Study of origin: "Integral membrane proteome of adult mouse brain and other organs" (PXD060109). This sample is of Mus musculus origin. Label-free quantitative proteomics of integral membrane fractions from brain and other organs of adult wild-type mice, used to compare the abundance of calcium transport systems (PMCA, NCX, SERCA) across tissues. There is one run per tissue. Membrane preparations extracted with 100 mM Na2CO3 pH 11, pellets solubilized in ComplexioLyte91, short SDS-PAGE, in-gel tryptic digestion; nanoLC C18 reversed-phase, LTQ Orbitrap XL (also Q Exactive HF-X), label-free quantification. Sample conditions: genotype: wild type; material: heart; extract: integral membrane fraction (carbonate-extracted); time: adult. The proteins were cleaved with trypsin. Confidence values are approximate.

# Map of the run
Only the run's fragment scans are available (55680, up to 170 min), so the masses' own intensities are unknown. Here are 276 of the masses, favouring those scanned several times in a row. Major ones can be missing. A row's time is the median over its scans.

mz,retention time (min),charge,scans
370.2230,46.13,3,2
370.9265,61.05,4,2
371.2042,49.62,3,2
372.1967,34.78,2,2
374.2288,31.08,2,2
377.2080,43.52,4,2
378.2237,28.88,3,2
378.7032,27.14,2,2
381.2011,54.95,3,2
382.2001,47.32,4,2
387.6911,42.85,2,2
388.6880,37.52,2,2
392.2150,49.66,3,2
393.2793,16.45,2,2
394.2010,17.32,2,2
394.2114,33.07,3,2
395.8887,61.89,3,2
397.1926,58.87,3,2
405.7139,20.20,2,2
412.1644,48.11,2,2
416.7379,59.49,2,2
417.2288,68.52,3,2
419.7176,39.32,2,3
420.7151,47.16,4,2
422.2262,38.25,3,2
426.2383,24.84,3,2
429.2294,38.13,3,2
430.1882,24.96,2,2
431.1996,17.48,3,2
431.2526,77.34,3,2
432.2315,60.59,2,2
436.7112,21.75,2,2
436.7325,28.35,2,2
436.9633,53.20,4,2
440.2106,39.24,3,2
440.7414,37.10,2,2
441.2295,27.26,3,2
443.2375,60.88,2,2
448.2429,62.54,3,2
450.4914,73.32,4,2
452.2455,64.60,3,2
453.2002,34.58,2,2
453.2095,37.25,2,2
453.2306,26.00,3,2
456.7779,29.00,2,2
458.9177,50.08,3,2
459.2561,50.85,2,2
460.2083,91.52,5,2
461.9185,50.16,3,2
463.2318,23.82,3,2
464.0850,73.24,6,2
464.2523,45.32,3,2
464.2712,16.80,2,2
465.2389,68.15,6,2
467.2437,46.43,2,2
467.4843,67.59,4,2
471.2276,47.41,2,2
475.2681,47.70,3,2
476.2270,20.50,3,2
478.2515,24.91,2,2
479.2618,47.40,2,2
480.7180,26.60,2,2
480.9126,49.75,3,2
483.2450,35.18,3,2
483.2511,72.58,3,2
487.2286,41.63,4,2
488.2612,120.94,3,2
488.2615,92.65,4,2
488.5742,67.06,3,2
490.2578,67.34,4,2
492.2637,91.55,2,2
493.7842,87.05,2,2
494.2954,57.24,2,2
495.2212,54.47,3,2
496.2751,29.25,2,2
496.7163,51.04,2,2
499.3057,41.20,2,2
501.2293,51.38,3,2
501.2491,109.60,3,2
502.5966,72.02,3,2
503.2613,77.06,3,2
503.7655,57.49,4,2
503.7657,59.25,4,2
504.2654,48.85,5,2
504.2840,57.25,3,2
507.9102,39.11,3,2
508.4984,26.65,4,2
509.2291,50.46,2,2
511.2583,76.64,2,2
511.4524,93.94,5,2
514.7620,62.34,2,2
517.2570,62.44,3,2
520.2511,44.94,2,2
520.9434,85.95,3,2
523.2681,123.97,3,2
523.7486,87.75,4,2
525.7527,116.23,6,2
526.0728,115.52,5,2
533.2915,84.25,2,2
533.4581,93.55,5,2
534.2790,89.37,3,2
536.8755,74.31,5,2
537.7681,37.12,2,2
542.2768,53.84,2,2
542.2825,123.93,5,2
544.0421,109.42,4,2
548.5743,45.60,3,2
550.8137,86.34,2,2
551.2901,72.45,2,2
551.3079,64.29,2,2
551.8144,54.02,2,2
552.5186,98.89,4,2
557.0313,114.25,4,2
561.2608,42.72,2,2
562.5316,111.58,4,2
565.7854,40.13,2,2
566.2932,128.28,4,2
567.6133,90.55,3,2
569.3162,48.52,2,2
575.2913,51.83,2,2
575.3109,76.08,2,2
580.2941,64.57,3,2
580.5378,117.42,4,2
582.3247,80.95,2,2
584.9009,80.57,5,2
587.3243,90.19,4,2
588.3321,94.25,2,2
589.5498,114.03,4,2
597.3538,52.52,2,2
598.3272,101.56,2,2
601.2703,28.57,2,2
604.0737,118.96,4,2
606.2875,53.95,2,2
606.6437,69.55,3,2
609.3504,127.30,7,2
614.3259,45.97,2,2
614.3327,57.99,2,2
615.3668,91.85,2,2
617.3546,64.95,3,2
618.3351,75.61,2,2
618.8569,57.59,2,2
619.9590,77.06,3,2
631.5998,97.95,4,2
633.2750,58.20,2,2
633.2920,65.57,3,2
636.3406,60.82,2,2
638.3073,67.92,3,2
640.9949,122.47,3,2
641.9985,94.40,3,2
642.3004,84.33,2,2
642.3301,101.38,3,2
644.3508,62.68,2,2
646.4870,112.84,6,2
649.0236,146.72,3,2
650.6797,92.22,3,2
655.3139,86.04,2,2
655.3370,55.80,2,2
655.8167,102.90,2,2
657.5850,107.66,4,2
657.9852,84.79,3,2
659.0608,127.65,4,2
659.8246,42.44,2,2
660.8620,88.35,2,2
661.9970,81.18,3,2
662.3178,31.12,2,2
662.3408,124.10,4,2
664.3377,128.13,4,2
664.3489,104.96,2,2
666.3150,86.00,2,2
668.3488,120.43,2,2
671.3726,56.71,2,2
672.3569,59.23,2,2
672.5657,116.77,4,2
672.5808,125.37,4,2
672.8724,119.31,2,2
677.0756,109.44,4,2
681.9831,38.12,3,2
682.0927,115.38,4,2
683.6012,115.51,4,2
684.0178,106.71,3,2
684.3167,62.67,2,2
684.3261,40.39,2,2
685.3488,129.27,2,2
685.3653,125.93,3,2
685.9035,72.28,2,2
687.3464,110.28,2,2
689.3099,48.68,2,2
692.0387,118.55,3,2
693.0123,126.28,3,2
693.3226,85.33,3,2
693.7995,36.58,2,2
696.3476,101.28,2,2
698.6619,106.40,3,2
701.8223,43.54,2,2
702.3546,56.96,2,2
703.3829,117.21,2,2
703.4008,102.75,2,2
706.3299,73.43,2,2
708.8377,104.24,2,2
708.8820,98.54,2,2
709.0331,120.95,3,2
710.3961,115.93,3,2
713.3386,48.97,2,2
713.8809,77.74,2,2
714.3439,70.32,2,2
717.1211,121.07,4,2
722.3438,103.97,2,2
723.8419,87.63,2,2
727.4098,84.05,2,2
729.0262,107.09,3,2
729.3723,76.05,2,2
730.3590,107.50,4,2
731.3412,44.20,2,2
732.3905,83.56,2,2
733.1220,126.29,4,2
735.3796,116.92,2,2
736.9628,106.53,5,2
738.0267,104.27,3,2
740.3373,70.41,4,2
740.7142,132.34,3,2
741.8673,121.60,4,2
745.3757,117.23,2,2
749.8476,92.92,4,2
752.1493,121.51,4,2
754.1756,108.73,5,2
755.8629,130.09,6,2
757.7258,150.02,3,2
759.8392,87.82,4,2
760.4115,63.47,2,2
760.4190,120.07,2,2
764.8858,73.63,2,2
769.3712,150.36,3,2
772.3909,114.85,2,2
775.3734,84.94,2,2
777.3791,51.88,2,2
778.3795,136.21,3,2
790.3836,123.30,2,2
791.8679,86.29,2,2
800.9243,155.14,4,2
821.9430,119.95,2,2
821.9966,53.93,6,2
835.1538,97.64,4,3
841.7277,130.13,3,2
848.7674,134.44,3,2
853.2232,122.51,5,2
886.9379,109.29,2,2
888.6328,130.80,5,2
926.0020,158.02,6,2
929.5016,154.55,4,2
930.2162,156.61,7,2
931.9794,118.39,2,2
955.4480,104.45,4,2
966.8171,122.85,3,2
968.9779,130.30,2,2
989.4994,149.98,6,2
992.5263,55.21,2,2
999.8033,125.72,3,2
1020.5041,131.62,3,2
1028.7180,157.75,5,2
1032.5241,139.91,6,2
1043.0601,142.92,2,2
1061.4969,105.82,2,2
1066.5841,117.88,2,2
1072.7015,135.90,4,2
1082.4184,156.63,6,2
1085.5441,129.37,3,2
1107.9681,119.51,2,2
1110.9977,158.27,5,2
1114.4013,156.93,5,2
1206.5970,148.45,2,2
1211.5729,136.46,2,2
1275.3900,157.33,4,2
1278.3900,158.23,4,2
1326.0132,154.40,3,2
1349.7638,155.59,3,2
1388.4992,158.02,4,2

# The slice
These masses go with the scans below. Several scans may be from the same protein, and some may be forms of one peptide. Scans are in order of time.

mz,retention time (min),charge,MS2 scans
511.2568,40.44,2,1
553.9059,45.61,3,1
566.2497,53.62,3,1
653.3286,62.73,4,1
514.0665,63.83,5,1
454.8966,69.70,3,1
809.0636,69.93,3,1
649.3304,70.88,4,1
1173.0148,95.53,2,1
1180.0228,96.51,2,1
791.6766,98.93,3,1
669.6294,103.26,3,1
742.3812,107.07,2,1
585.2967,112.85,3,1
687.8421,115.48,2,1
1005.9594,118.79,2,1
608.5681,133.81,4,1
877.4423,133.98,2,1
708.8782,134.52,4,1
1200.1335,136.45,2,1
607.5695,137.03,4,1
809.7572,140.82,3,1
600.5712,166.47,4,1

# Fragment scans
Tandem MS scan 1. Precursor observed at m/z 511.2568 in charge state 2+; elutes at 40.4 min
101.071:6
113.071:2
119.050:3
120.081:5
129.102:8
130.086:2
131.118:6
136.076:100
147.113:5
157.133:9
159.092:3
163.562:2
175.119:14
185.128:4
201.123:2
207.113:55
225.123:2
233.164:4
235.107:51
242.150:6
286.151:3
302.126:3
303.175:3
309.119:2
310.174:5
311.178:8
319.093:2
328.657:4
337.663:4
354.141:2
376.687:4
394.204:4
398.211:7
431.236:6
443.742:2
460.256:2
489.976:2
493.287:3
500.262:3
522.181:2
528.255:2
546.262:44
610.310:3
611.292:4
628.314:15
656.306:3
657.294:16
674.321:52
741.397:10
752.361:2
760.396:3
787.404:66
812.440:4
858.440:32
Peptide call: YALQS(fo)QQR
Confidence in the match: fairly high
Fragment annotation: 175.119 (y1), 303.175 (y2), 431.236 (y3), 546.262 (y4), 674.321 (y5), 337.663 (y5²⁺), 787.404 (y6), 394.204 (y6²⁺), 858.440 (y7), 235.107 (b2), 286.151 (y2-NH3), 528.255 (y4-H2O), 656.306 (y5-H2O), 657.294 (y5-NH3), 328.657 (y5-H2O²⁺), 207.113 (a2), 157.133 (int AL-CO), 185.128 (int AL), 242.150 (int LQ), 101.071 (imm(Q)), 136.076 (imm(Y))

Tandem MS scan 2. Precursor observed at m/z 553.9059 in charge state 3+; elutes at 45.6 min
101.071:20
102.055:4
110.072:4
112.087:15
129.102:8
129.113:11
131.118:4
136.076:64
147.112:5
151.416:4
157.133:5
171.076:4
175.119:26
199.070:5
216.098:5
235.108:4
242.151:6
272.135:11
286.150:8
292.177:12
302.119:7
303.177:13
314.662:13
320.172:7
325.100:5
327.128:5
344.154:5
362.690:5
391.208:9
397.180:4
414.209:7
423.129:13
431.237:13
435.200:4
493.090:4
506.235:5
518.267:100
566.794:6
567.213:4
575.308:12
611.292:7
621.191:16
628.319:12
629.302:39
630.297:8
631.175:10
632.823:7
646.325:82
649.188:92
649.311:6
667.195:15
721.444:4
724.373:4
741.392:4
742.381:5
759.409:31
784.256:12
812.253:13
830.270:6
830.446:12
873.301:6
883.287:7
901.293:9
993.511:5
Against scan 1, the neutral mass is about 638.20 Da heavier. Shared peaks include scan 1's y1, y2 and y3.
Peptide call: EDC(triox)DRYALQSQQR
Confidence in the match: fairly high
Fragment annotation: 175.119 (y1), 303.177 (y2), 431.237 (y3), 518.267 (y4), 646.325 (y5), 759.409 (y6), 830.446 (y7), 993.511 (y8), 575.308 (y9²⁺), 632.823 (y10²⁺), 667.195 (b5), 901.293 (b7), 286.150 (y2-NH3), 414.209 (y3-NH3), 628.319 (y5-H2O), 629.302 (y5-NH3), 314.662 (y5-H2O²⁺), 741.392 (y6-H2O), 742.381 (y6-NH3), 566.794 (y9-NH3²⁺), 493.090 (b4-H2O), 649.188 (b5-H2O), 325.100 (b5-H2O²⁺), 812.253 (b6-H2O), 883.287 (b7-H2O), 102.055 (a1), 873.301 (a7), 216.098 (int QS), 235.108 (int YA), 242.151 (int LQ), 272.135 (int DR), 292.177 (int RY-CO), 320.172 (int RY), 344.154 (int QSQ), 391.208 (int RYA), 423.129 (int C(triox)DR), 435.200 (int DRY), 506.235 (int DRYA), 101.071 (imm(Q)), 112.087 (imm(R-NH3)), 129.113 (imm(R)), 136.076 (imm(Y))

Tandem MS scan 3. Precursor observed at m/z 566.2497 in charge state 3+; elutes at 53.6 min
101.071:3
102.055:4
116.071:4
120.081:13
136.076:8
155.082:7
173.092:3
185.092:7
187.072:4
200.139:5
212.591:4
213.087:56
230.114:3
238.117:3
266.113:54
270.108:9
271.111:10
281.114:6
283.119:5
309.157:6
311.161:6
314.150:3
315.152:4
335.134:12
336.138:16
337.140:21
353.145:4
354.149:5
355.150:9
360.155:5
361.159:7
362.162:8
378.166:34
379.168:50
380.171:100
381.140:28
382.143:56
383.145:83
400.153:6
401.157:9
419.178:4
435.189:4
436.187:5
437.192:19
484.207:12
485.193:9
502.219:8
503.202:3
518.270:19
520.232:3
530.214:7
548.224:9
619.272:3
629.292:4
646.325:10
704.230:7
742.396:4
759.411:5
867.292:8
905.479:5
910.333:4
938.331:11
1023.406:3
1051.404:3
Peptide call: (fo)-EDC(cam)DRYALQSQQR
Confidence in the match: very low
Fragment annotation: 518.270 (y4), 646.325 (y5), 759.411 (y6), 704.230 (b5), 867.292 (b6), 938.331 (b7), 315.152 (y5-NH3²⁺), 910.333 (a7), 101.071 (imm(Q)), 102.055 (imm(E)), 136.076 (imm(Y))

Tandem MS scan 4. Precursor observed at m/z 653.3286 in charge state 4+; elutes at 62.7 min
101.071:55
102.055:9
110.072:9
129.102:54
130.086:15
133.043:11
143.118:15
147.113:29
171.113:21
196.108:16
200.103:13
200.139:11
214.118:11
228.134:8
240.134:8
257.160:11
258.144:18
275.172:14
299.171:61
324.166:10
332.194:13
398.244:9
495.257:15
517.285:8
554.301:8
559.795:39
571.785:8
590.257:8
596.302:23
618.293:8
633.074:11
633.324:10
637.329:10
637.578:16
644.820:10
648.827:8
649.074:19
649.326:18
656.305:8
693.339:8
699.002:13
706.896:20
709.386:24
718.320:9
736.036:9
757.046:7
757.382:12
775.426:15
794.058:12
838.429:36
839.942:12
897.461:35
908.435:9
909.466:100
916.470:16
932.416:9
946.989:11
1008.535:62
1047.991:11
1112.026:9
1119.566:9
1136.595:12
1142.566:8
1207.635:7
Peptide call: (fo)-GKQTM(ox)QVDEHARPQTTLEQLQK
Confidence in the match: low
Next best: GK(fo)QTM(ox)QVDEHARPQTTLEQLQK [very low]
The fragments leave the site open.
Fragment annotation for the first candidate: 147.113 (y1), 275.172 (y2), 706.896 (y12²⁺), 775.426 (y13²⁺), 517.285 (y13³⁺), 839.942 (y14²⁺), 897.461 (y15²⁺), 946.989 (y16²⁺), 757.046 (y19³⁺), 214.118 (b2), 590.257 (b5), 718.320 (b6), 932.416 (b8), 618.293 (b16³⁺), 1047.991 (b18²⁺), 699.002 (b18³⁺), 1112.026 (b19²⁺), 129.102 (y1-H2O), 130.086 (y1-NH3), 257.160 (y2-H2O), 258.144 (y2-NH3), 196.108 (b2-H2O), 324.166 (b3-H2O), 637.329 (precursor-CH4SO⁴⁺), 648.827 (precursor-H2O⁴⁺), 649.074 (precursor-NH3⁴⁺), 101.071 (imm(Q)), 102.055 (imm(E)), 110.072 (imm(H)), 637.578 (precursor-CH4SO⁴⁺ isotope), 649.326 (precursor-NH3⁴⁺ isotope), 757.382 (y19³⁺ isotope)

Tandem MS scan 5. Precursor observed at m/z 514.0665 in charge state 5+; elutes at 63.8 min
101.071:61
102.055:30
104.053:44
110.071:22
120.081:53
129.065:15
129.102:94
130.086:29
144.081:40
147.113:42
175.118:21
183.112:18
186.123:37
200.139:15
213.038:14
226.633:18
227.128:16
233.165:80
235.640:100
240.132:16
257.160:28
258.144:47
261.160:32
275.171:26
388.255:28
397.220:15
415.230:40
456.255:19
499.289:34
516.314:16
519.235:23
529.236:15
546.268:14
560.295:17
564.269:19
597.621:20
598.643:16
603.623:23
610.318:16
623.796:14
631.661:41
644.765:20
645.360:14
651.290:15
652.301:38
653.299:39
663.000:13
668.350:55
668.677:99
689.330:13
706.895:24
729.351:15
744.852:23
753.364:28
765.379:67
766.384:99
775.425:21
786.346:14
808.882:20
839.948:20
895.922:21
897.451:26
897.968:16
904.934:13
Peptide call: GKQTMQVDEHARPQTTLEQLQK
Confidence in the match: high
Fragment annotation: 147.113 (y1), 275.171 (y2), 388.255 (y3), 516.314 (y4), 645.360 (y5), 706.895 (y12²⁺), 775.425 (y13²⁺), 839.948 (y14²⁺), 560.295 (y14³⁺), 897.451 (y15²⁺), 598.643 (y15³⁺), 631.661 (y16³⁺), 186.123 (b2), 415.230 (b4), 546.268 (b5), 904.934 (b16²⁺), 603.623 (b16³⁺), 129.102 (y1-H2O), 130.086 (y1-NH3), 257.160 (y2-H2O), 258.144 (y2-NH3), 499.289 (y4-NH3), 397.220 (b4-H2O), 529.236 (b5-NH3), 895.922 (b16-H2O²⁺), 101.071 (imm(Q)), 102.055 (imm(E)), 104.053 (imm(M)), 110.071 (imm(H))

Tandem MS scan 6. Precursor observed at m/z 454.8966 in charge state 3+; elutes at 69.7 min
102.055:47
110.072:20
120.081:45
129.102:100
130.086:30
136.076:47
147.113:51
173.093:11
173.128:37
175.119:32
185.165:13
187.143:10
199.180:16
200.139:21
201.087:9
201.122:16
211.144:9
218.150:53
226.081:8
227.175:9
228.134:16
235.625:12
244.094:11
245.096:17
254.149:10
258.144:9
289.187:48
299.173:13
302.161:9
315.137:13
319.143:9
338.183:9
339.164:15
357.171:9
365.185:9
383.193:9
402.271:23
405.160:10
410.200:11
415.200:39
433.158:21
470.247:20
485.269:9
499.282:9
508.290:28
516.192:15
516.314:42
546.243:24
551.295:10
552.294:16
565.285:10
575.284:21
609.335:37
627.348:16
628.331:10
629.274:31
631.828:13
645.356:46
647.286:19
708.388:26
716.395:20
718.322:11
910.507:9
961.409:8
Peptide call: LPM(ox)GMTAENLAAK
Confidence in the match: medium
Next best: LPMGM(ox)TAENLAAK [very low]
The fragments leave the site open.
Fragment annotation for the first candidate: 147.113 (y1), 218.150 (y2), 289.187 (y3), 402.271 (y4), 516.314 (y5), 645.356 (y6), 716.395 (y7), 211.144 (b2), 415.200 (b4), 546.243 (b5), 647.286 (b6), 718.322 (b7), 961.409 (b9), 129.102 (y1-H2O), 130.086 (y1-NH3), 200.139 (y2-H2O), 201.122 (y2-NH3), 499.282 (y5-NH3), 627.348 (y6-H2O), 628.331 (y6-NH3), 629.274 (b6-H2O), 299.173 (int NLA), 433.158 (int PM(ox)GM), 102.055 (imm(E))

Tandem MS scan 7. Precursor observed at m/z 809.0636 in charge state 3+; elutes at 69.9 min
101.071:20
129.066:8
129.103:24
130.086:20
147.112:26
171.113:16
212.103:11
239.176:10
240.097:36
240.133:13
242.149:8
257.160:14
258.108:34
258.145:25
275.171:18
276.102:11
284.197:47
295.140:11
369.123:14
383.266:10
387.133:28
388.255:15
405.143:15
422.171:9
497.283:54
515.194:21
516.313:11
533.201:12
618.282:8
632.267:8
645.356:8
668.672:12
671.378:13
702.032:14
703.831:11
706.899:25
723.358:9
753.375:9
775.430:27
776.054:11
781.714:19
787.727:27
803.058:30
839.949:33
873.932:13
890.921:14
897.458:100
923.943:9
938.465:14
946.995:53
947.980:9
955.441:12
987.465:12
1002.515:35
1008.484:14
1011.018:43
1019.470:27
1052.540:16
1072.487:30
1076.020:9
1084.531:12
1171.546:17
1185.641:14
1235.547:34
Compared with scan 5, this peptide measures about 141.13 Da lighter. Recurring here: that scan's y2, y3, y4, y5, y12²⁺, y13²⁺, y14²⁺ and y15²⁺. Moved by the same mass: scan 5's b5 to 405.143 (b3 here).
Peptide call: (fo)-QTM(ox)QVDEHARPQTTLEQLQK
Confidence in the match: low
Next best: QT(fo)M(ox)QVDEHARPQTTLEQLQK [very low]
The fragments leave the site open.
Fragment annotation for the first candidate: 147.112 (y1), 275.171 (y2), 388.255 (y3), 516.313 (y4), 645.356 (y5), 1185.641 (y10), 671.378 (y11²⁺), 706.899 (y12²⁺), 775.430 (y13²⁺), 839.949 (y14²⁺), 897.458 (y15²⁺), 946.995 (y16²⁺), 1011.018 (y17²⁺), 1084.531 (y18²⁺), 723.358 (y18³⁺), 258.108 (b2), 405.143 (b3), 533.201 (b4), 632.267 (b5), 890.921 (b15²⁺), 955.441 (b16²⁺), 1019.470 (b17²⁺), 1076.020 (b18²⁺), 129.103 (y1-H2O), 130.086 (y1-NH3), 257.160 (y2-H2O), 258.145 (y2-NH3), 938.465 (y16-NH3²⁺), 1002.515 (y17-NH3²⁺), 1052.540 (y18-CH4SO²⁺), 240.097 (b2-H2O), 387.133 (b3-H2O), 515.194 (b4-H2O), 129.066 (a1), 787.727 (precursor-CH4SO³⁺), 803.058 (precursor-H2O³⁺), 242.149 (int QL), 276.102 (int M(ox)Q), 101.071 (imm(Q))

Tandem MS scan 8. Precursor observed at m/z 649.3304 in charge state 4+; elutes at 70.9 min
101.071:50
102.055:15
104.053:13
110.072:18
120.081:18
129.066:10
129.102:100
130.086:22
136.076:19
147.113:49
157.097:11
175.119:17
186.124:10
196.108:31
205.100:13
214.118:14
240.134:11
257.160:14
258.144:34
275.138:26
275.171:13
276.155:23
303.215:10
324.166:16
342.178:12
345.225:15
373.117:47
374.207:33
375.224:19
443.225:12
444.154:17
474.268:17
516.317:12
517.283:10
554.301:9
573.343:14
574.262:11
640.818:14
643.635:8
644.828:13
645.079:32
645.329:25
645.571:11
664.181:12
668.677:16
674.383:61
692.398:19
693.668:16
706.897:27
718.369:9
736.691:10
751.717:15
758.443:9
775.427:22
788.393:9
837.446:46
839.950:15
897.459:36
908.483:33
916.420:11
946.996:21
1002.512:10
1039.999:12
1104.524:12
Against scan 5, this peptide measures about 28.00 Da heavier. The peaks in common include scan 5's y1, y2, y4, y12²⁺, y13²⁺, y14²⁺ and y15²⁺. Shifted by that mass: that scan's b2 to 214.118, b4 to 443.225, b5 to 574.262.
Peptide call: (fo)-GKQTMQVDEHARPQTTLEQLQK
Confidence in the match: medium
Next best: GK(fo)QTMQVDEHARPQTTLEQLQK [very low]
The fragments leave the site open.
Fragment annotation for the first candidate: 147.113 (y1), 275.171 (y2), 516.317 (y4), 758.443 (y6), 706.897 (y12²⁺), 775.427 (y13²⁺), 517.283 (y13³⁺), 839.950 (y14²⁺), 897.459 (y15²⁺), 946.996 (y16²⁺), 751.717 (y19³⁺), 214.118 (b2), 342.178 (b3), 443.225 (b4), 574.262 (b5), 916.420 (b8), 1039.999 (b18²⁺), 693.668 (b18³⁺), 129.102 (y1-H2O), 130.086 (y1-NH3), 257.160 (y2-H2O), 258.144 (y2-NH3), 1002.512 (y17-NH3²⁺), 196.108 (b2-H2O), 324.166 (b3-H2O), 186.124 (a2), 644.828 (precursor-H2O⁴⁺), 645.079 (precursor-NH3⁴⁺), 101.071 (imm(Q)), 102.055 (imm(E)), 104.053 (imm(M)), 110.072 (imm(H)), 645.329 (precursor-NH3⁴⁺ isotope)

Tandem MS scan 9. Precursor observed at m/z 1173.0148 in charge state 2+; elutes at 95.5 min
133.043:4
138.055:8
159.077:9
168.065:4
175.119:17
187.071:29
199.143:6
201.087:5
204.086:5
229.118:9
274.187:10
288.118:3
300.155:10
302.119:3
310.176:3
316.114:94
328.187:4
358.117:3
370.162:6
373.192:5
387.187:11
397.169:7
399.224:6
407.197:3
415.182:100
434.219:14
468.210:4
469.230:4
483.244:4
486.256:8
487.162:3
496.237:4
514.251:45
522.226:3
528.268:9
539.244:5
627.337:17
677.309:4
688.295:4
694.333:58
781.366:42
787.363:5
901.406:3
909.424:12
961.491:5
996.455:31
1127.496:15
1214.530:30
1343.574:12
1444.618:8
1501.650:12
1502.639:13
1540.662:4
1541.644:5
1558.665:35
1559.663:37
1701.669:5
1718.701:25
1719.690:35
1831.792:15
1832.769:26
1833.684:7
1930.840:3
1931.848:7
Peptide call: DAEVVLC(cam)GGTESMSQSPYC(cam)VR
Confidence in the match: high
Fragment annotation: 175.119 (y1), 274.187 (y2), 434.219 (y3), 694.333 (y5), 781.366 (y6), 909.424 (y7), 996.455 (y8), 1127.496 (y9), 1214.530 (y10), 1343.574 (y11), 1444.618 (y12), 1501.650 (y13), 1558.665 (y14), 1718.701 (y15), 1831.792 (y16), 1930.840 (y17), 187.071 (b2), 316.114 (b3), 415.182 (b4), 514.251 (b5), 627.337 (b6), 787.363 (b7), 901.406 (b9), 677.309 (y5-NH3), 1540.662 (y14-H2O), 1541.644 (y14-NH3), 1701.669 (y15-NH3), 397.169 (b4-H2O), 496.237 (b5-H2O), 159.077 (a2), 288.118 (a3), 387.187 (a4), 486.256 (a5), 199.143 (int VV), 201.087 (int AE), 229.118 (int EV), 300.155 (int AEV), 310.176 (int EVV-H2O), 328.187 (int EVV), 373.192 (int VLC(cam)), 399.224 (int AEVV), 133.043 (imm(C(cam))), 1559.663 (y14 isotope), 1719.690 (y15 isotope), 1931.848 (y17 isotope)

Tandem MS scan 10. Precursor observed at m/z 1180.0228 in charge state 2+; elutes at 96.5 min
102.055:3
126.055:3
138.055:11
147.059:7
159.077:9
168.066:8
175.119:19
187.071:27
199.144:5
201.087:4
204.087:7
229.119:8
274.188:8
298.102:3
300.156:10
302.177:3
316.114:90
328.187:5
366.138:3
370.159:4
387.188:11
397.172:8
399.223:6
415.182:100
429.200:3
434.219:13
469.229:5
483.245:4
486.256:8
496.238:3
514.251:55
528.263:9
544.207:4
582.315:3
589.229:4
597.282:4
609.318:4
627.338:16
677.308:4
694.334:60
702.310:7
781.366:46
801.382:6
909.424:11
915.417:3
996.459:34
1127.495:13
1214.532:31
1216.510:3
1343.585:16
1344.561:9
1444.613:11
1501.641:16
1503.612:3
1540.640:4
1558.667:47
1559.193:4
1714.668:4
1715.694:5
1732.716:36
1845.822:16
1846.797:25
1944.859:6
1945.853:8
Compared with scan 9, this peptide measures about 14.02 Da heavier. The peaks in common include scan 9's y7, y8, y9, y10, y11, y12, y13 and y14. Moved by the same mass: that scan's b7 to 801.382, b9 to 915.417, y15 to 1732.716, y17 to 1944.859.
Peptide call: DAEVVLC(pam)GGTESMSQSPYC(cam)VR
Confidence in the match: fairly high
Fragment annotation: 175.119 (y1), 274.188 (y2), 434.219 (y3), 597.282 (y4), 694.334 (y5), 781.366 (y6), 909.424 (y7), 996.459 (y8), 1127.495 (y9), 1214.532 (y10), 1343.585 (y11), 1444.613 (y12), 1501.641 (y13), 1558.667 (y14), 1732.716 (y15), 1944.859 (y17), 187.071 (b2), 316.114 (b3), 415.182 (b4), 514.251 (b5), 627.338 (b6), 801.382 (b7), 915.417 (b9), 677.308 (y5-NH3), 1540.640 (y14-H2O), 1715.694 (y15-NH3), 298.102 (b3-H2O), 397.172 (b4-H2O), 496.238 (b5-H2O), 609.318 (b6-H2O), 159.077 (a2), 387.188 (a4), 486.256 (a5), 199.144 (int VV), 201.087 (int AE), 229.119 (int EV), 300.156 (int AEV), 328.187 (int EVV), 399.223 (int AEVV), 102.055 (imm(E)), 1945.853 (y17 isotope)

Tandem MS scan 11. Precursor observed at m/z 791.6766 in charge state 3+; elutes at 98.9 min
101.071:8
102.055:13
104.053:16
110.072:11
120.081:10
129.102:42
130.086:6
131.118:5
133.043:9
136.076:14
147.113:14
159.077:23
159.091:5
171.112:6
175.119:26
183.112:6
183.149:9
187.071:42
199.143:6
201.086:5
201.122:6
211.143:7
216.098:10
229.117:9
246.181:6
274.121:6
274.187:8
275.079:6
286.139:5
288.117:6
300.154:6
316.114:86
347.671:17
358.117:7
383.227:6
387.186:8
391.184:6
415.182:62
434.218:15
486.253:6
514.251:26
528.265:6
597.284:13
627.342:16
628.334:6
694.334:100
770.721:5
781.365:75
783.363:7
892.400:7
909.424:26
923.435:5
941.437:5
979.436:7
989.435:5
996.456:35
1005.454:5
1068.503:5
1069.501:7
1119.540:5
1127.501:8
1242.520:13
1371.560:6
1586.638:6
Relative to scan 9, this peptide measures about 27.99 Da heavier. Shared peaks include scan 9's y1, y2, y3, y5, y6, y7, y8 and y9. Shifted by that mass: scan 9's y10 to 1242.520, y11 to 1371.560.
Peptide call: DAEVVLC(cam)GGTES(fo)MSQSPYC(cam)VR
Confidence in the match: fairly high
Fragment annotation: 175.119 (y1), 274.187 (y2), 434.218 (y3), 597.284 (y4), 694.334 (y5), 347.671 (y5²⁺), 781.365 (y6), 391.184 (y6²⁺), 909.424 (y7), 996.456 (y8), 1127.501 (y9), 1242.520 (y10), 1371.560 (y11), 187.071 (b2), 316.114 (b3), 415.182 (b4), 514.251 (b5), 892.400 (y7-NH3), 979.436 (y8-NH3), 159.077 (a2), 288.117 (a3), 387.186 (a4), 486.253 (a5), 199.143 (int VV), 201.086 (int AE), 201.122 (int EV-CO), 216.098 (int SQ), 229.117 (int EV), 274.121 (int LC(cam)), 275.079 (int C(cam)GG), 300.154 (int AEV), 101.071 (imm(Q)), 102.055 (imm(E)), 104.053 (imm(M)), 133.043 (imm(C(cam))), 136.076 (imm(Y))

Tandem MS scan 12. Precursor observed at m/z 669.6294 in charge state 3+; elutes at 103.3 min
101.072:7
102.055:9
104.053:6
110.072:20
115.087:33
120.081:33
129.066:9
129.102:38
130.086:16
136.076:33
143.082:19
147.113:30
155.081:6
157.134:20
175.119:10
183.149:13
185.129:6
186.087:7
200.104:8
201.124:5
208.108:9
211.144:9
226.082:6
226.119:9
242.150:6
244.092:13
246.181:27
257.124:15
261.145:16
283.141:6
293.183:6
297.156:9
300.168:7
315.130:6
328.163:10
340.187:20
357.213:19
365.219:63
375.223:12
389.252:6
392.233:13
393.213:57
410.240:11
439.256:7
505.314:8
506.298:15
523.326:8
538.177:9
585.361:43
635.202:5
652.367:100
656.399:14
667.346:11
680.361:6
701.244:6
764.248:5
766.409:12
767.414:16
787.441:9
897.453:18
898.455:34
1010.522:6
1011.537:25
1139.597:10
Peptide call: AANEAGYFNEEMAPIEVK, carrying an aluminium ion in place of three protons (+23.958 Da) at an undetermined site
Confidence in the match: fairly high
Fragment annotation: 147.113 (y1), 246.181 (y2), 375.223 (y3), 585.361 (y5), 293.183 (y5²⁺), 656.399 (y6), 787.441 (y7), 143.082 (b2), 257.124 (b3), 701.244 (b7), 129.102 (y1-H2O), 130.086 (y1-NH3), 357.213 (y3-H2O), 115.087 (a2), 340.187 (int PIE), 439.256 (int PIEV), 102.055 (imm(E)), 104.053 (imm(M)), 120.081 (imm(F)), 136.076 (imm(Y))

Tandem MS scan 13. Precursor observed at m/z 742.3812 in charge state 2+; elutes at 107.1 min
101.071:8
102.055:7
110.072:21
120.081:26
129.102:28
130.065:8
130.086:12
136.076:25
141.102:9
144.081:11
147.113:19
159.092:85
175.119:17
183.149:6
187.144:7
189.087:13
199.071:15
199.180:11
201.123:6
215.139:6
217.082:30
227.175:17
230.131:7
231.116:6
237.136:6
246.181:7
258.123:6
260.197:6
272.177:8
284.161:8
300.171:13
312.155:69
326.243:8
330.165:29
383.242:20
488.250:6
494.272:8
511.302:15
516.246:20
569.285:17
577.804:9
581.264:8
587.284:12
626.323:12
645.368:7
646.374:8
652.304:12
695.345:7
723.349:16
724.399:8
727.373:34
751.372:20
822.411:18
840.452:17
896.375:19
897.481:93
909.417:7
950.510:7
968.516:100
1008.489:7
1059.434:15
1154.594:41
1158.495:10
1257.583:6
Peptide call: DTLWAGLTDQHVK
Confidence in the match: high
Fragment annotation: 147.113 (y1), 246.181 (y2), 383.242 (y3), 511.302 (y4), 626.323 (y5), 727.373 (y6), 840.452 (y7), 897.481 (y8), 968.516 (y9), 1154.594 (y10), 577.804 (y10²⁺), 217.082 (b2), 330.165 (b3), 516.246 (b4), 587.284 (b5), 129.102 (y1-H2O), 130.086 (y1-NH3), 494.272 (y4-NH3), 950.510 (y9-H2O), 569.285 (y10-NH3²⁺), 199.071 (b2-H2O), 312.155 (b3-H2O), 189.087 (a2), 488.250 (a4), 187.144 (int TL-CO), 215.139 (int TL), 230.131 (int WA-CO), 237.136 (int HV), 258.123 (int WA), 272.177 (int LW-CO), 300.171 (int LW), 101.071 (imm(Q)), 110.072 (imm(H)), 159.092 (imm(W))

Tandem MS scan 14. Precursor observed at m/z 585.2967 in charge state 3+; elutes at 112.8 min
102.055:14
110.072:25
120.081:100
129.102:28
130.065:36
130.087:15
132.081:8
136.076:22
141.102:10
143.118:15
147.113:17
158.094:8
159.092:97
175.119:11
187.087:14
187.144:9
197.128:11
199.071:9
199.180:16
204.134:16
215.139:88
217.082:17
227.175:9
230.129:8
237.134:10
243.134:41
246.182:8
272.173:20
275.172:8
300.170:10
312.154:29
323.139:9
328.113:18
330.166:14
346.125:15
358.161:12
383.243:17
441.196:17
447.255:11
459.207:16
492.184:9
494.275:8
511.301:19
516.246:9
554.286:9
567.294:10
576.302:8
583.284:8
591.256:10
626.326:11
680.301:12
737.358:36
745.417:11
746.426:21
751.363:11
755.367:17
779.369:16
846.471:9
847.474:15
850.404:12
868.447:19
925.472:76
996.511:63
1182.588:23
Against scan 13, this peptide measures about 270.12 Da heavier. The peaks in common include that scan's y1, y2, y3, y4 and y5.
Peptide call: LEDTLWAGLT(fo)DQHVK
Confidence in the match: fairly high
Fragment annotation: 147.113 (y1), 246.182 (y2), 383.243 (y3), 511.301 (y4), 626.326 (y5), 755.367 (y6), 868.447 (y7), 925.472 (y8), 996.511 (y9), 1182.588 (y10), 243.134 (b2), 358.161 (b3), 459.207 (b4), 129.102 (y1-H2O), 130.087 (y1-NH3), 494.275 (y4-NH3), 737.358 (y6-H2O), 583.284 (y10-NH3²⁺), 441.196 (b4-H2O), 554.286 (b5-H2O), 215.139 (a2), 330.166 (a3), 199.071 (int DT-H2O), 217.082 (int DT), 237.134 (int HV), 272.173 (int LW-CO), 300.170 (int LW), 328.113 (int EDT-H2O), 346.125 (int EDT), 516.246 (int DTLW), 102.055 (imm(E)), 110.072 (imm(H)), 159.092 (imm(W))

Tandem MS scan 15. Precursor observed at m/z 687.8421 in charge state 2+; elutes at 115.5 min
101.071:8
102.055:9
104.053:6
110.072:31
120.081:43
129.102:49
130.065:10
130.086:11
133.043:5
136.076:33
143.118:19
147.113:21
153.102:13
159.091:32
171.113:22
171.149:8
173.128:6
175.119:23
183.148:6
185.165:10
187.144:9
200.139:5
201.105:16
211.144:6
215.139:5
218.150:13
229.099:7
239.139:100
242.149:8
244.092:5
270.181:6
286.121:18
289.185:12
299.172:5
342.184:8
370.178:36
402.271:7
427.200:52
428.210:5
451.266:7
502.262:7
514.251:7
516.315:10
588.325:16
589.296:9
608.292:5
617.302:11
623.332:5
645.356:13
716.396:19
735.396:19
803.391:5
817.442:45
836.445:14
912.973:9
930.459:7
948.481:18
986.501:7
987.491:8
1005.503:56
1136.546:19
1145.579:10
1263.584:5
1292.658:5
Peptide call: (fo)-LPMGMTAENLAAK
Confidence in the match: fairly high
Fragment annotation: 147.113 (y1), 218.150 (y2), 289.185 (y3), 402.271 (y4), 516.315 (y5), 645.356 (y6), 716.396 (y7), 817.442 (y8), 948.481 (y9), 1005.503 (y10), 1136.546 (y11), 617.302 (y12²⁺), 239.139 (b2), 370.178 (b3), 427.200 (b4), 129.102 (y1-H2O), 130.086 (y1-NH3), 200.139 (y2-H2O), 987.491 (y10-H2O), 608.292 (y12-H2O²⁺), 211.144 (a2), 342.184 (a3), 201.105 (int PM-CO), 229.099 (int PM), 244.092 (int EN), 286.121 (int PMG), 299.172 (int NLA), 102.055 (imm(E)), 104.053 (imm(M))

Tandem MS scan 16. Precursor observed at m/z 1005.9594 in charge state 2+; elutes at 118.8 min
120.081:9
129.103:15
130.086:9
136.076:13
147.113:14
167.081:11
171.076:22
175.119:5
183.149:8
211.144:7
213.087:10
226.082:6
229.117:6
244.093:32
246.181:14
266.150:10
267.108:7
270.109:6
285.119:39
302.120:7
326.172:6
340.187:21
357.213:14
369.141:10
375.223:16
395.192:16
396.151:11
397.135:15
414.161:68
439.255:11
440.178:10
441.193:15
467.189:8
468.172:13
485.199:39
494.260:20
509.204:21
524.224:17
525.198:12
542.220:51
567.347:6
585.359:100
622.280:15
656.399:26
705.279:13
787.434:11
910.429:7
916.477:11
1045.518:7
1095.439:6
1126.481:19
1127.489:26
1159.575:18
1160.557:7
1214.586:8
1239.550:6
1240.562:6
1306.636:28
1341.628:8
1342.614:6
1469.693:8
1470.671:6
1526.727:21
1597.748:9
Against scan 12, the neutral mass is about 4.04 Da heavier. The peaks in common include scan 12's y1, y2, y3, y5, y6 and y7. Shifted by that mass: that scan's b7 to 705.279.
Peptide call: (fo)-AANEAGYFNEEMAPIEVK
Confidence in the match: medium
Fragment annotation: 147.113 (y1), 246.181 (y2), 375.223 (y3), 585.359 (y5), 656.399 (y6), 787.434 (y7), 916.477 (y8), 1045.518 (y9), 1159.575 (y10), 1306.636 (y11), 1469.693 (y12), 1526.727 (y13), 1597.748 (y14), 171.076 (b2), 285.119 (b3), 414.161 (b4), 485.199 (b5), 542.220 (b6), 705.279 (b7), 1095.439 (b10), 129.103 (y1-H2O), 130.086 (y1-NH3), 357.213 (y3-H2O), 567.347 (y5-H2O), 267.108 (b3-H2O), 396.151 (b4-H2O), 397.135 (b4-NH3), 467.189 (b5-H2O), 468.172 (b5-NH3), 525.198 (b6-NH3), 183.149 (int PI-CO), 211.144 (int PI), 226.082 (int NE-H2O), 229.117 (int EV), 244.093 (int NE), 340.187 (int PIE), 439.255 (int PIEV), 120.081 (imm(F)), 136.076 (imm(Y))

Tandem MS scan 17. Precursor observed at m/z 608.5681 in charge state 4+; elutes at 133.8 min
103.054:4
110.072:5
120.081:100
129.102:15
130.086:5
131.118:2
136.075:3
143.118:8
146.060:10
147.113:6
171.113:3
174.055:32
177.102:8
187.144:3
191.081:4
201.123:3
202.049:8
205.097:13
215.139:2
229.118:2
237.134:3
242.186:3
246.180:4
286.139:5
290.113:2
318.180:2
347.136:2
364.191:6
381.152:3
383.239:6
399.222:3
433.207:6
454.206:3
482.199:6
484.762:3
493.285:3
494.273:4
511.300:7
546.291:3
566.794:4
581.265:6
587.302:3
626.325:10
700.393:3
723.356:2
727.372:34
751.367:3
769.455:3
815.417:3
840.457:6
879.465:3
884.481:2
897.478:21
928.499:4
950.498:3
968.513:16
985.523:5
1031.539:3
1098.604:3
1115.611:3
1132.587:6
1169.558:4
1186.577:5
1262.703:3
Relative to scan 13, the neutral mass is about 947.50 Da heavier. Recurring here: scan 13's y2, y3, y4, y5, y6, y7, y8 and y9.
Peptide call: FGLDLKLEDTLW(diox)AGLTDQHVK
Confidence in the match: fairly high
Fragment annotation: 147.113 (y1), 246.180 (y2), 383.239 (y3), 511.300 (y4), 626.325 (y5), 727.372 (y6), 364.191 (y6²⁺), 840.457 (y7), 897.478 (y8), 968.513 (y9), 484.762 (y9²⁺), 1186.577 (y10), 205.097 (b2), 318.180 (b3), 433.207 (b4), 546.291 (b5), 1031.539 (b9), 1132.587 (b10), 566.794 (b10²⁺), 129.102 (y1-H2O), 130.086 (y1-NH3), 493.285 (y4-H2O), 494.273 (y4-NH3), 879.465 (y8-H2O), 950.498 (y9-H2O), 1169.558 (y10-NH3), 769.455 (b7-H2O), 177.102 (a2), 143.118 (int GL-CO), 171.113 (int GL), 187.144 (int TL-CO), 201.123 (int LD-CO), 215.139 (int TL), 229.118 (int LD), 237.134 (int HV), 242.186 (int LK), 286.139 (int GLD), 290.113 (int W(diox)A), 347.136 (int W(diox)AG), 381.152 (int DQH), 399.222 (int GLDL), 482.199 (int TDQH), 110.072 (imm(H)), 120.081 (imm(F))

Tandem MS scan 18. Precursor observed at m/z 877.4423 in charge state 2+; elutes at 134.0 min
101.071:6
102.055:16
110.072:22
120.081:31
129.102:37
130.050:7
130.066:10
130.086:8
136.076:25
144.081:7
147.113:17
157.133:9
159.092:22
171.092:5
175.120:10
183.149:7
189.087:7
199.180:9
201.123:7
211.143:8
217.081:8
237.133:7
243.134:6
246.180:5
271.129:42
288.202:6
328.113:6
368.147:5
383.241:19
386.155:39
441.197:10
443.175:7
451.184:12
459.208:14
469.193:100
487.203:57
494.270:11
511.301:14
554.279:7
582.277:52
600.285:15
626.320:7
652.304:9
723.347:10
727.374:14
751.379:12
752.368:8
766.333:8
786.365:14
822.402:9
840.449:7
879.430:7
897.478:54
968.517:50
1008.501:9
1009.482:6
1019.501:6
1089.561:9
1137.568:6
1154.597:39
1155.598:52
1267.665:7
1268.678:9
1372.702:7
The same neutral mass as scan 14, in a different charge state, but 21 min later. A modification may sit on another residue here, which would move the fragments between the two sites. The peaks in common include that scan's y1, y2, y3, y4 and y5.
Peptide call: (fo)-LEDTLWAGLTDQHVK
Confidence in the match: fairly high
Fragment annotation: 147.113 (y1), 246.180 (y2), 383.241 (y3), 511.301 (y4), 626.320 (y5), 727.374 (y6), 840.449 (y7), 897.478 (y8), 968.517 (y9), 1154.597 (y10), 1267.665 (y11), 271.129 (b2), 386.155 (b3), 487.203 (b4), 600.285 (b5), 786.365 (b6), 129.102 (y1-H2O), 130.086 (y1-NH3), 494.270 (y4-NH3), 1137.568 (y10-NH3), 368.147 (b3-H2O), 469.193 (b4-H2O), 582.277 (b5-H2O), 243.134 (a2), 459.208 (a4), 189.087 (int DT-CO), 217.081 (int DT), 237.133 (int HV), 101.071 (imm(Q)), 102.055 (imm(E)), 110.072 (imm(H)), 159.092 (imm(W)), 1155.598 (y10 isotope), 1268.678 (y11 isotope)

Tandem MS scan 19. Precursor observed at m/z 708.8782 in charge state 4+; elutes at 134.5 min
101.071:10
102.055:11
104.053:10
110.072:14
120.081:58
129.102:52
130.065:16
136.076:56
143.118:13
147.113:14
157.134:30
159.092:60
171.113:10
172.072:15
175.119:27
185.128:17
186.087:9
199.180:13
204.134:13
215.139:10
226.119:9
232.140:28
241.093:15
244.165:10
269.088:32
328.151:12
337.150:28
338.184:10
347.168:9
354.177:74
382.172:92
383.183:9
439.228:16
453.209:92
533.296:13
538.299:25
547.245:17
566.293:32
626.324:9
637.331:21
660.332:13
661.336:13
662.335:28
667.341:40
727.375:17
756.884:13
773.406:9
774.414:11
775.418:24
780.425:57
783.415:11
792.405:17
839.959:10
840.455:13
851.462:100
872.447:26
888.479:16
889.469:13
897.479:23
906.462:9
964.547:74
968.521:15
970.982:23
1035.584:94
Against scan 13, the neutral mass is about 1348.74 Da heavier. Shared peaks include that scan's y1, y5, y6, y7, y8 and y9.
Peptide call: FGTKFGLDLKLEDTLWAGLTDQHVK
Confidence in the match: fairly high
Fragment annotation: 147.113 (y1), 626.324 (y5), 727.375 (y6), 840.455 (y7), 897.479 (y8), 968.521 (y9), 783.415 (b14²⁺), 839.959 (b15²⁺), 129.102 (y1-H2O), 774.414 (b14-H2O²⁺), 101.071 (imm(Q)), 102.055 (imm(E)), 110.072 (imm(H)), 120.081 (imm(F)), 159.092 (imm(W))

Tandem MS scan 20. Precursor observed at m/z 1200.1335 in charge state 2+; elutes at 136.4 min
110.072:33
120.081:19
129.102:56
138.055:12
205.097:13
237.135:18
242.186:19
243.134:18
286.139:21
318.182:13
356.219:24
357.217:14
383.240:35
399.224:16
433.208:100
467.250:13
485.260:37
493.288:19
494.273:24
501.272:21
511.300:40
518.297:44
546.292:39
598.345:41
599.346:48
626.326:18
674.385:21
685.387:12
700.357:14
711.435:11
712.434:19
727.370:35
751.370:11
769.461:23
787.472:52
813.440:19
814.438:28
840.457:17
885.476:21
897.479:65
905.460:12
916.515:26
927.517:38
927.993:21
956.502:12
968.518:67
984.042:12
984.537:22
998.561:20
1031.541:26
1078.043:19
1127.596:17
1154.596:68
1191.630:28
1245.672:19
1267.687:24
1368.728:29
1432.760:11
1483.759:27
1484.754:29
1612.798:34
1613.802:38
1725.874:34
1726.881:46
Against scan 17, the neutral mass is about 31.99 Da lighter. The peaks in common include that scan's b9, y3, y4, y5, y6, y7, y8 and y9. Moved by the same mass: that scan's y10 to 1154.596.
Peptide call: FGLDLKLEDTLWAGLTDQHVK
Confidence in the match: high
Fragment annotation: 383.240 (y3), 511.300 (y4), 626.326 (y5), 727.370 (y6), 840.457 (y7), 897.479 (y8), 968.518 (y9), 1154.596 (y10), 1267.687 (y11), 1368.728 (y12), 1483.759 (y13), 1612.798 (y14), 1725.874 (y15), 984.042 (y17²⁺), 205.097 (b2), 318.182 (b3), 433.208 (b4), 546.292 (b5), 674.385 (b6), 787.472 (b7), 916.515 (b8), 1031.541 (b9), 1245.672 (b11), 129.102 (y1-H2O), 493.288 (y4-H2O), 494.273 (y4-NH3), 769.461 (b7-H2O), 518.297 (a5), 1191.630 (precursor-NH3²⁺), 237.135 (int HV), 242.186 (int LK), 243.134 (int LE), 286.139 (int GLD), 399.224 (int GLDL), 110.072 (imm(H)), 120.081 (imm(F)), 984.537 (y17²⁺ isotope), 1484.754 (y13 isotope), 1613.802 (y14 isotope), 1726.881 (y15 isotope)

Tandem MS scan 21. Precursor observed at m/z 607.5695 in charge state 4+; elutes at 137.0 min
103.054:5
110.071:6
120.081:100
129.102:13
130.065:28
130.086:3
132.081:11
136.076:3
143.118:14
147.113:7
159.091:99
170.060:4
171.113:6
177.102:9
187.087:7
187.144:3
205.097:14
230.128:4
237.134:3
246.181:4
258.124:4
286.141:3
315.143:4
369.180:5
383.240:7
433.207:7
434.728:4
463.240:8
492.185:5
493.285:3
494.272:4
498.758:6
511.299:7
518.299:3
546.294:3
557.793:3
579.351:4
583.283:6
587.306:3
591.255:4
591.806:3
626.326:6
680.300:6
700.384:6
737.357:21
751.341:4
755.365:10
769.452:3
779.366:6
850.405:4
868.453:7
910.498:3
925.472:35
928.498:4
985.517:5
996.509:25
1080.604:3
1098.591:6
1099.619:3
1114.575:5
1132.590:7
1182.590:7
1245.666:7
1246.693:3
Compared with scan 20, the neutral mass is about 28.00 Da heavier. The peaks in common include scan 20's b2, b4, b5, b11, y3, y4 and y5. Shifted by that mass: scan 20's y6 to 755.365, y7 to 868.453, y8 to 925.472, y9 to 996.509, y10 to 1182.590.
Peptide call: FGLDLKLEDTLWAGLT(fo)DQHVK
Confidence in the match: fairly high
Fragment annotation: 147.113 (y1), 246.181 (y2), 383.240 (y3), 511.299 (y4), 626.326 (y5), 755.365 (y6), 868.453 (y7), 434.728 (y7²⁺), 925.472 (y8), 463.240 (y8²⁺), 996.509 (y9), 498.758 (y9²⁺), 1182.590 (y10), 205.097 (b2), 433.207 (b4), 546.294 (b5), 1132.590 (b10), 1245.666 (b11), 129.102 (y1-H2O), 130.086 (y1-NH3), 493.285 (y4-H2O), 494.272 (y4-NH3), 737.357 (y6-H2O), 369.180 (y6-H2O²⁺), 583.283 (y10-NH3²⁺), 187.087 (b2-H2O), 1114.575 (b10-H2O), 557.793 (b10-H2O²⁺), 177.102 (a2), 518.299 (a5), 143.118 (int GL-CO), 171.113 (int GL), 230.128 (int WA-CO), 237.134 (int HV), 258.124 (int WA), 286.141 (int GLD), 315.143 (int WAG), 110.071 (imm(H)), 120.081 (imm(F)), 159.091 (imm(W))

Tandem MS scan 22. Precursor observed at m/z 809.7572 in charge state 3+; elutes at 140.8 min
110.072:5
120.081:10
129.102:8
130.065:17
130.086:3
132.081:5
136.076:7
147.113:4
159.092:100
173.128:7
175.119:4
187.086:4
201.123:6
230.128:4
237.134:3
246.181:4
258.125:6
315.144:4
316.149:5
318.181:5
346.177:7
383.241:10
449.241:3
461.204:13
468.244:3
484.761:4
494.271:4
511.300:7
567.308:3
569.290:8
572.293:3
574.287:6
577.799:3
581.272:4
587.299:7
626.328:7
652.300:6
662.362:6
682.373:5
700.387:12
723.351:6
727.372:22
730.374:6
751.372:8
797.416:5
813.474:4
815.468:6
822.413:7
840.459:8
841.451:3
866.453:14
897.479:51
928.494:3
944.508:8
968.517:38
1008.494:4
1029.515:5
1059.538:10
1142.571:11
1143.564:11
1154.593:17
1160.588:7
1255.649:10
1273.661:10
The same neutral mass as scan 21, in a different charge state, but 4 min later. A modification may sit on another residue here, which would move the fragments between the two sites. Recurring here: scan 21's y1, y2, y3, y4 and y5.
Peptide call: (fo)-FGLDLKLEDTLWAGLTDQHVK
Confidence in the match: medium
Fragment annotation: 147.113 (y1), 246.181 (y2), 383.241 (y3), 511.300 (y4), 626.328 (y5), 727.372 (y6), 840.459 (y7), 897.479 (y8), 449.241 (y8²⁺), 968.517 (y9), 484.761 (y9²⁺), 1154.593 (y10), 577.799 (y10²⁺), 346.177 (b3), 461.204 (b4), 574.287 (b5), 815.468 (b7), 944.508 (b8), 1059.538 (b9), 1160.588 (b10), 1273.661 (b11), 730.374 (b12²⁺), 129.102 (y1-H2O), 130.086 (y1-NH3), 494.271 (y4-NH3), 569.290 (y10-NH3²⁺), 1142.571 (b10-H2O), 1143.564 (b10-NH3), 1255.649 (b11-H2O), 318.181 (a3), 230.128 (int WA-CO), 237.134 (int HV), 258.125 (int WA), 315.144 (int WAG), 110.072 (imm(H)), 120.081 (imm(F)), 159.092 (imm(W))

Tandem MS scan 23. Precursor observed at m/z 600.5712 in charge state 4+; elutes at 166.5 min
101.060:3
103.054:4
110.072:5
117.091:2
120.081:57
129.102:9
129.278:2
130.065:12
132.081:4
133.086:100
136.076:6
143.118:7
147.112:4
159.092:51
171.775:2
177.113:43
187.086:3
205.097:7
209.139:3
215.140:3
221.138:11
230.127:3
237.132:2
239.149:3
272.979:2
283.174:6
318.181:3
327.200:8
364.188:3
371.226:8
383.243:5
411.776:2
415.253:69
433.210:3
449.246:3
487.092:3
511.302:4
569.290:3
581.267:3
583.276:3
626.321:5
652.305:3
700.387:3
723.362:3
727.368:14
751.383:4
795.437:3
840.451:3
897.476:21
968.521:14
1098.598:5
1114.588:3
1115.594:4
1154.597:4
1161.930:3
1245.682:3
Same neutral mass as scan 20, at another charge, but 30 min later. The peaks in common include scan 20's y3, y4, y5, y6, y7, y8, y9 and y10.
Peptide call: FGLDLKLEDTLWAGLTDQHVK
Confidence in the match: high
Fragment annotation: 147.112 (y1), 383.243 (y3), 511.302 (y4), 626.321 (y5), 727.368 (y6), 364.188 (y6²⁺), 840.451 (y7), 897.476 (y8), 449.246 (y8²⁺), 968.521 (y9), 1154.597 (y10), 205.097 (b2), 318.181 (b3), 433.210 (b4), 1245.682 (b11), 129.102 (y1-H2O), 569.290 (y10-NH3²⁺), 187.086 (b2-H2O), 1114.588 (b10-H2O), 371.226 (int KLE), 110.072 (imm(H)), 120.081 (imm(F)), 159.092 (imm(W)), 1115.594 (b10-H2O isotope)

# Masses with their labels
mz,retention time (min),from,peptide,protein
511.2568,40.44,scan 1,YALQS(fo)QQR,Acaa2
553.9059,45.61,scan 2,EDC(triox)DRYALQSQQR,Acaa2
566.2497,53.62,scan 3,(fo)-EDC(cam)DRYALQSQQR (only a guess),"Acaa2, if the peptide is right"
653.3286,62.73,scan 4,(fo)-GKQTM(ox)QVDEHARPQTTLEQLQK (uncertain),"Acaa2, if the peptide is right"
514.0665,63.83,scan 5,GKQTMQVDEHARPQTTLEQLQK,Acaa2
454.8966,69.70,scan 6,LPM(ox)GMTAENLAAK (site uncertain),Acaa2
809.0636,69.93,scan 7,(fo)-QTM(ox)QVDEHARPQTTLEQLQK (site uncertain),Acaa2
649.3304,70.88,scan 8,(fo)-GKQTMQVDEHARPQTTLEQLQK (uncertain),"Acaa2, if the peptide is right"
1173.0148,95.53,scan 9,DAEVVLC(cam)GGTESMSQSPYC(cam)VR,Acaa2
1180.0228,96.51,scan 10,DAEVVLC(pam)GGTESMSQSPYC(cam)VR,Acaa2
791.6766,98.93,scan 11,DAEVVLC(cam)GGTES(fo)MSQSPYC(cam)VR,Acaa2
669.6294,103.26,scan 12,"AANEAGYFNEEMAPIEVK plus an aluminium ion in place of three protons (+23.958 Da), site not determined",Acaa2
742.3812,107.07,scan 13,DTLWAGLTDQHVK,Acaa2
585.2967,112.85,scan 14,LEDTLWAGLT(fo)DQHVK,Acaa2
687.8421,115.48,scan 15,(fo)-LPMGMTAENLAAK,Acaa2
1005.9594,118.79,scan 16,(fo)-AANEAGYFNEEMAPIEVK (uncertain),"Acaa2, if the peptide is right"
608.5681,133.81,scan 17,FGLDLKLEDTLW(diox)AGLTDQHVK,Acaa2
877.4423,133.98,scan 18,(fo)-LEDTLWAGLTDQHVK,Acaa2
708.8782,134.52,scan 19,FGTKFGLDLKLEDTLWAGLTDQHVK,Acaa2
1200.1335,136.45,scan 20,FGLDLKLEDTLWAGLTDQHVK,Acaa2
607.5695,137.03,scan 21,FGLDLKLEDTLWAGLT(fo)DQHVK,Acaa2
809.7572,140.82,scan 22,(fo)-FGLDLKLEDTLWAGLTDQHVK (uncertain),"Acaa2, if the peptide is right"
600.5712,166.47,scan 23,FGLDLKLEDTLWAGLTDQHVK,Acaa2

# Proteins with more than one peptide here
- Scans 1, 2, 5, 6, 7, 9, 10, 11, 12, 13, 14, 15, 17, 18, 19, 20, 21 and 23: 11 peptides of 3-ketoacyl-CoA thiolase, mitochondrial (Acaa2, Q8BWT1). These scans cover residues 110-130, 134-171, 177-189, 192-209 and 213-234 of its 397 residues. Scans 3, 4, 8, 16 and 22 may belong here too.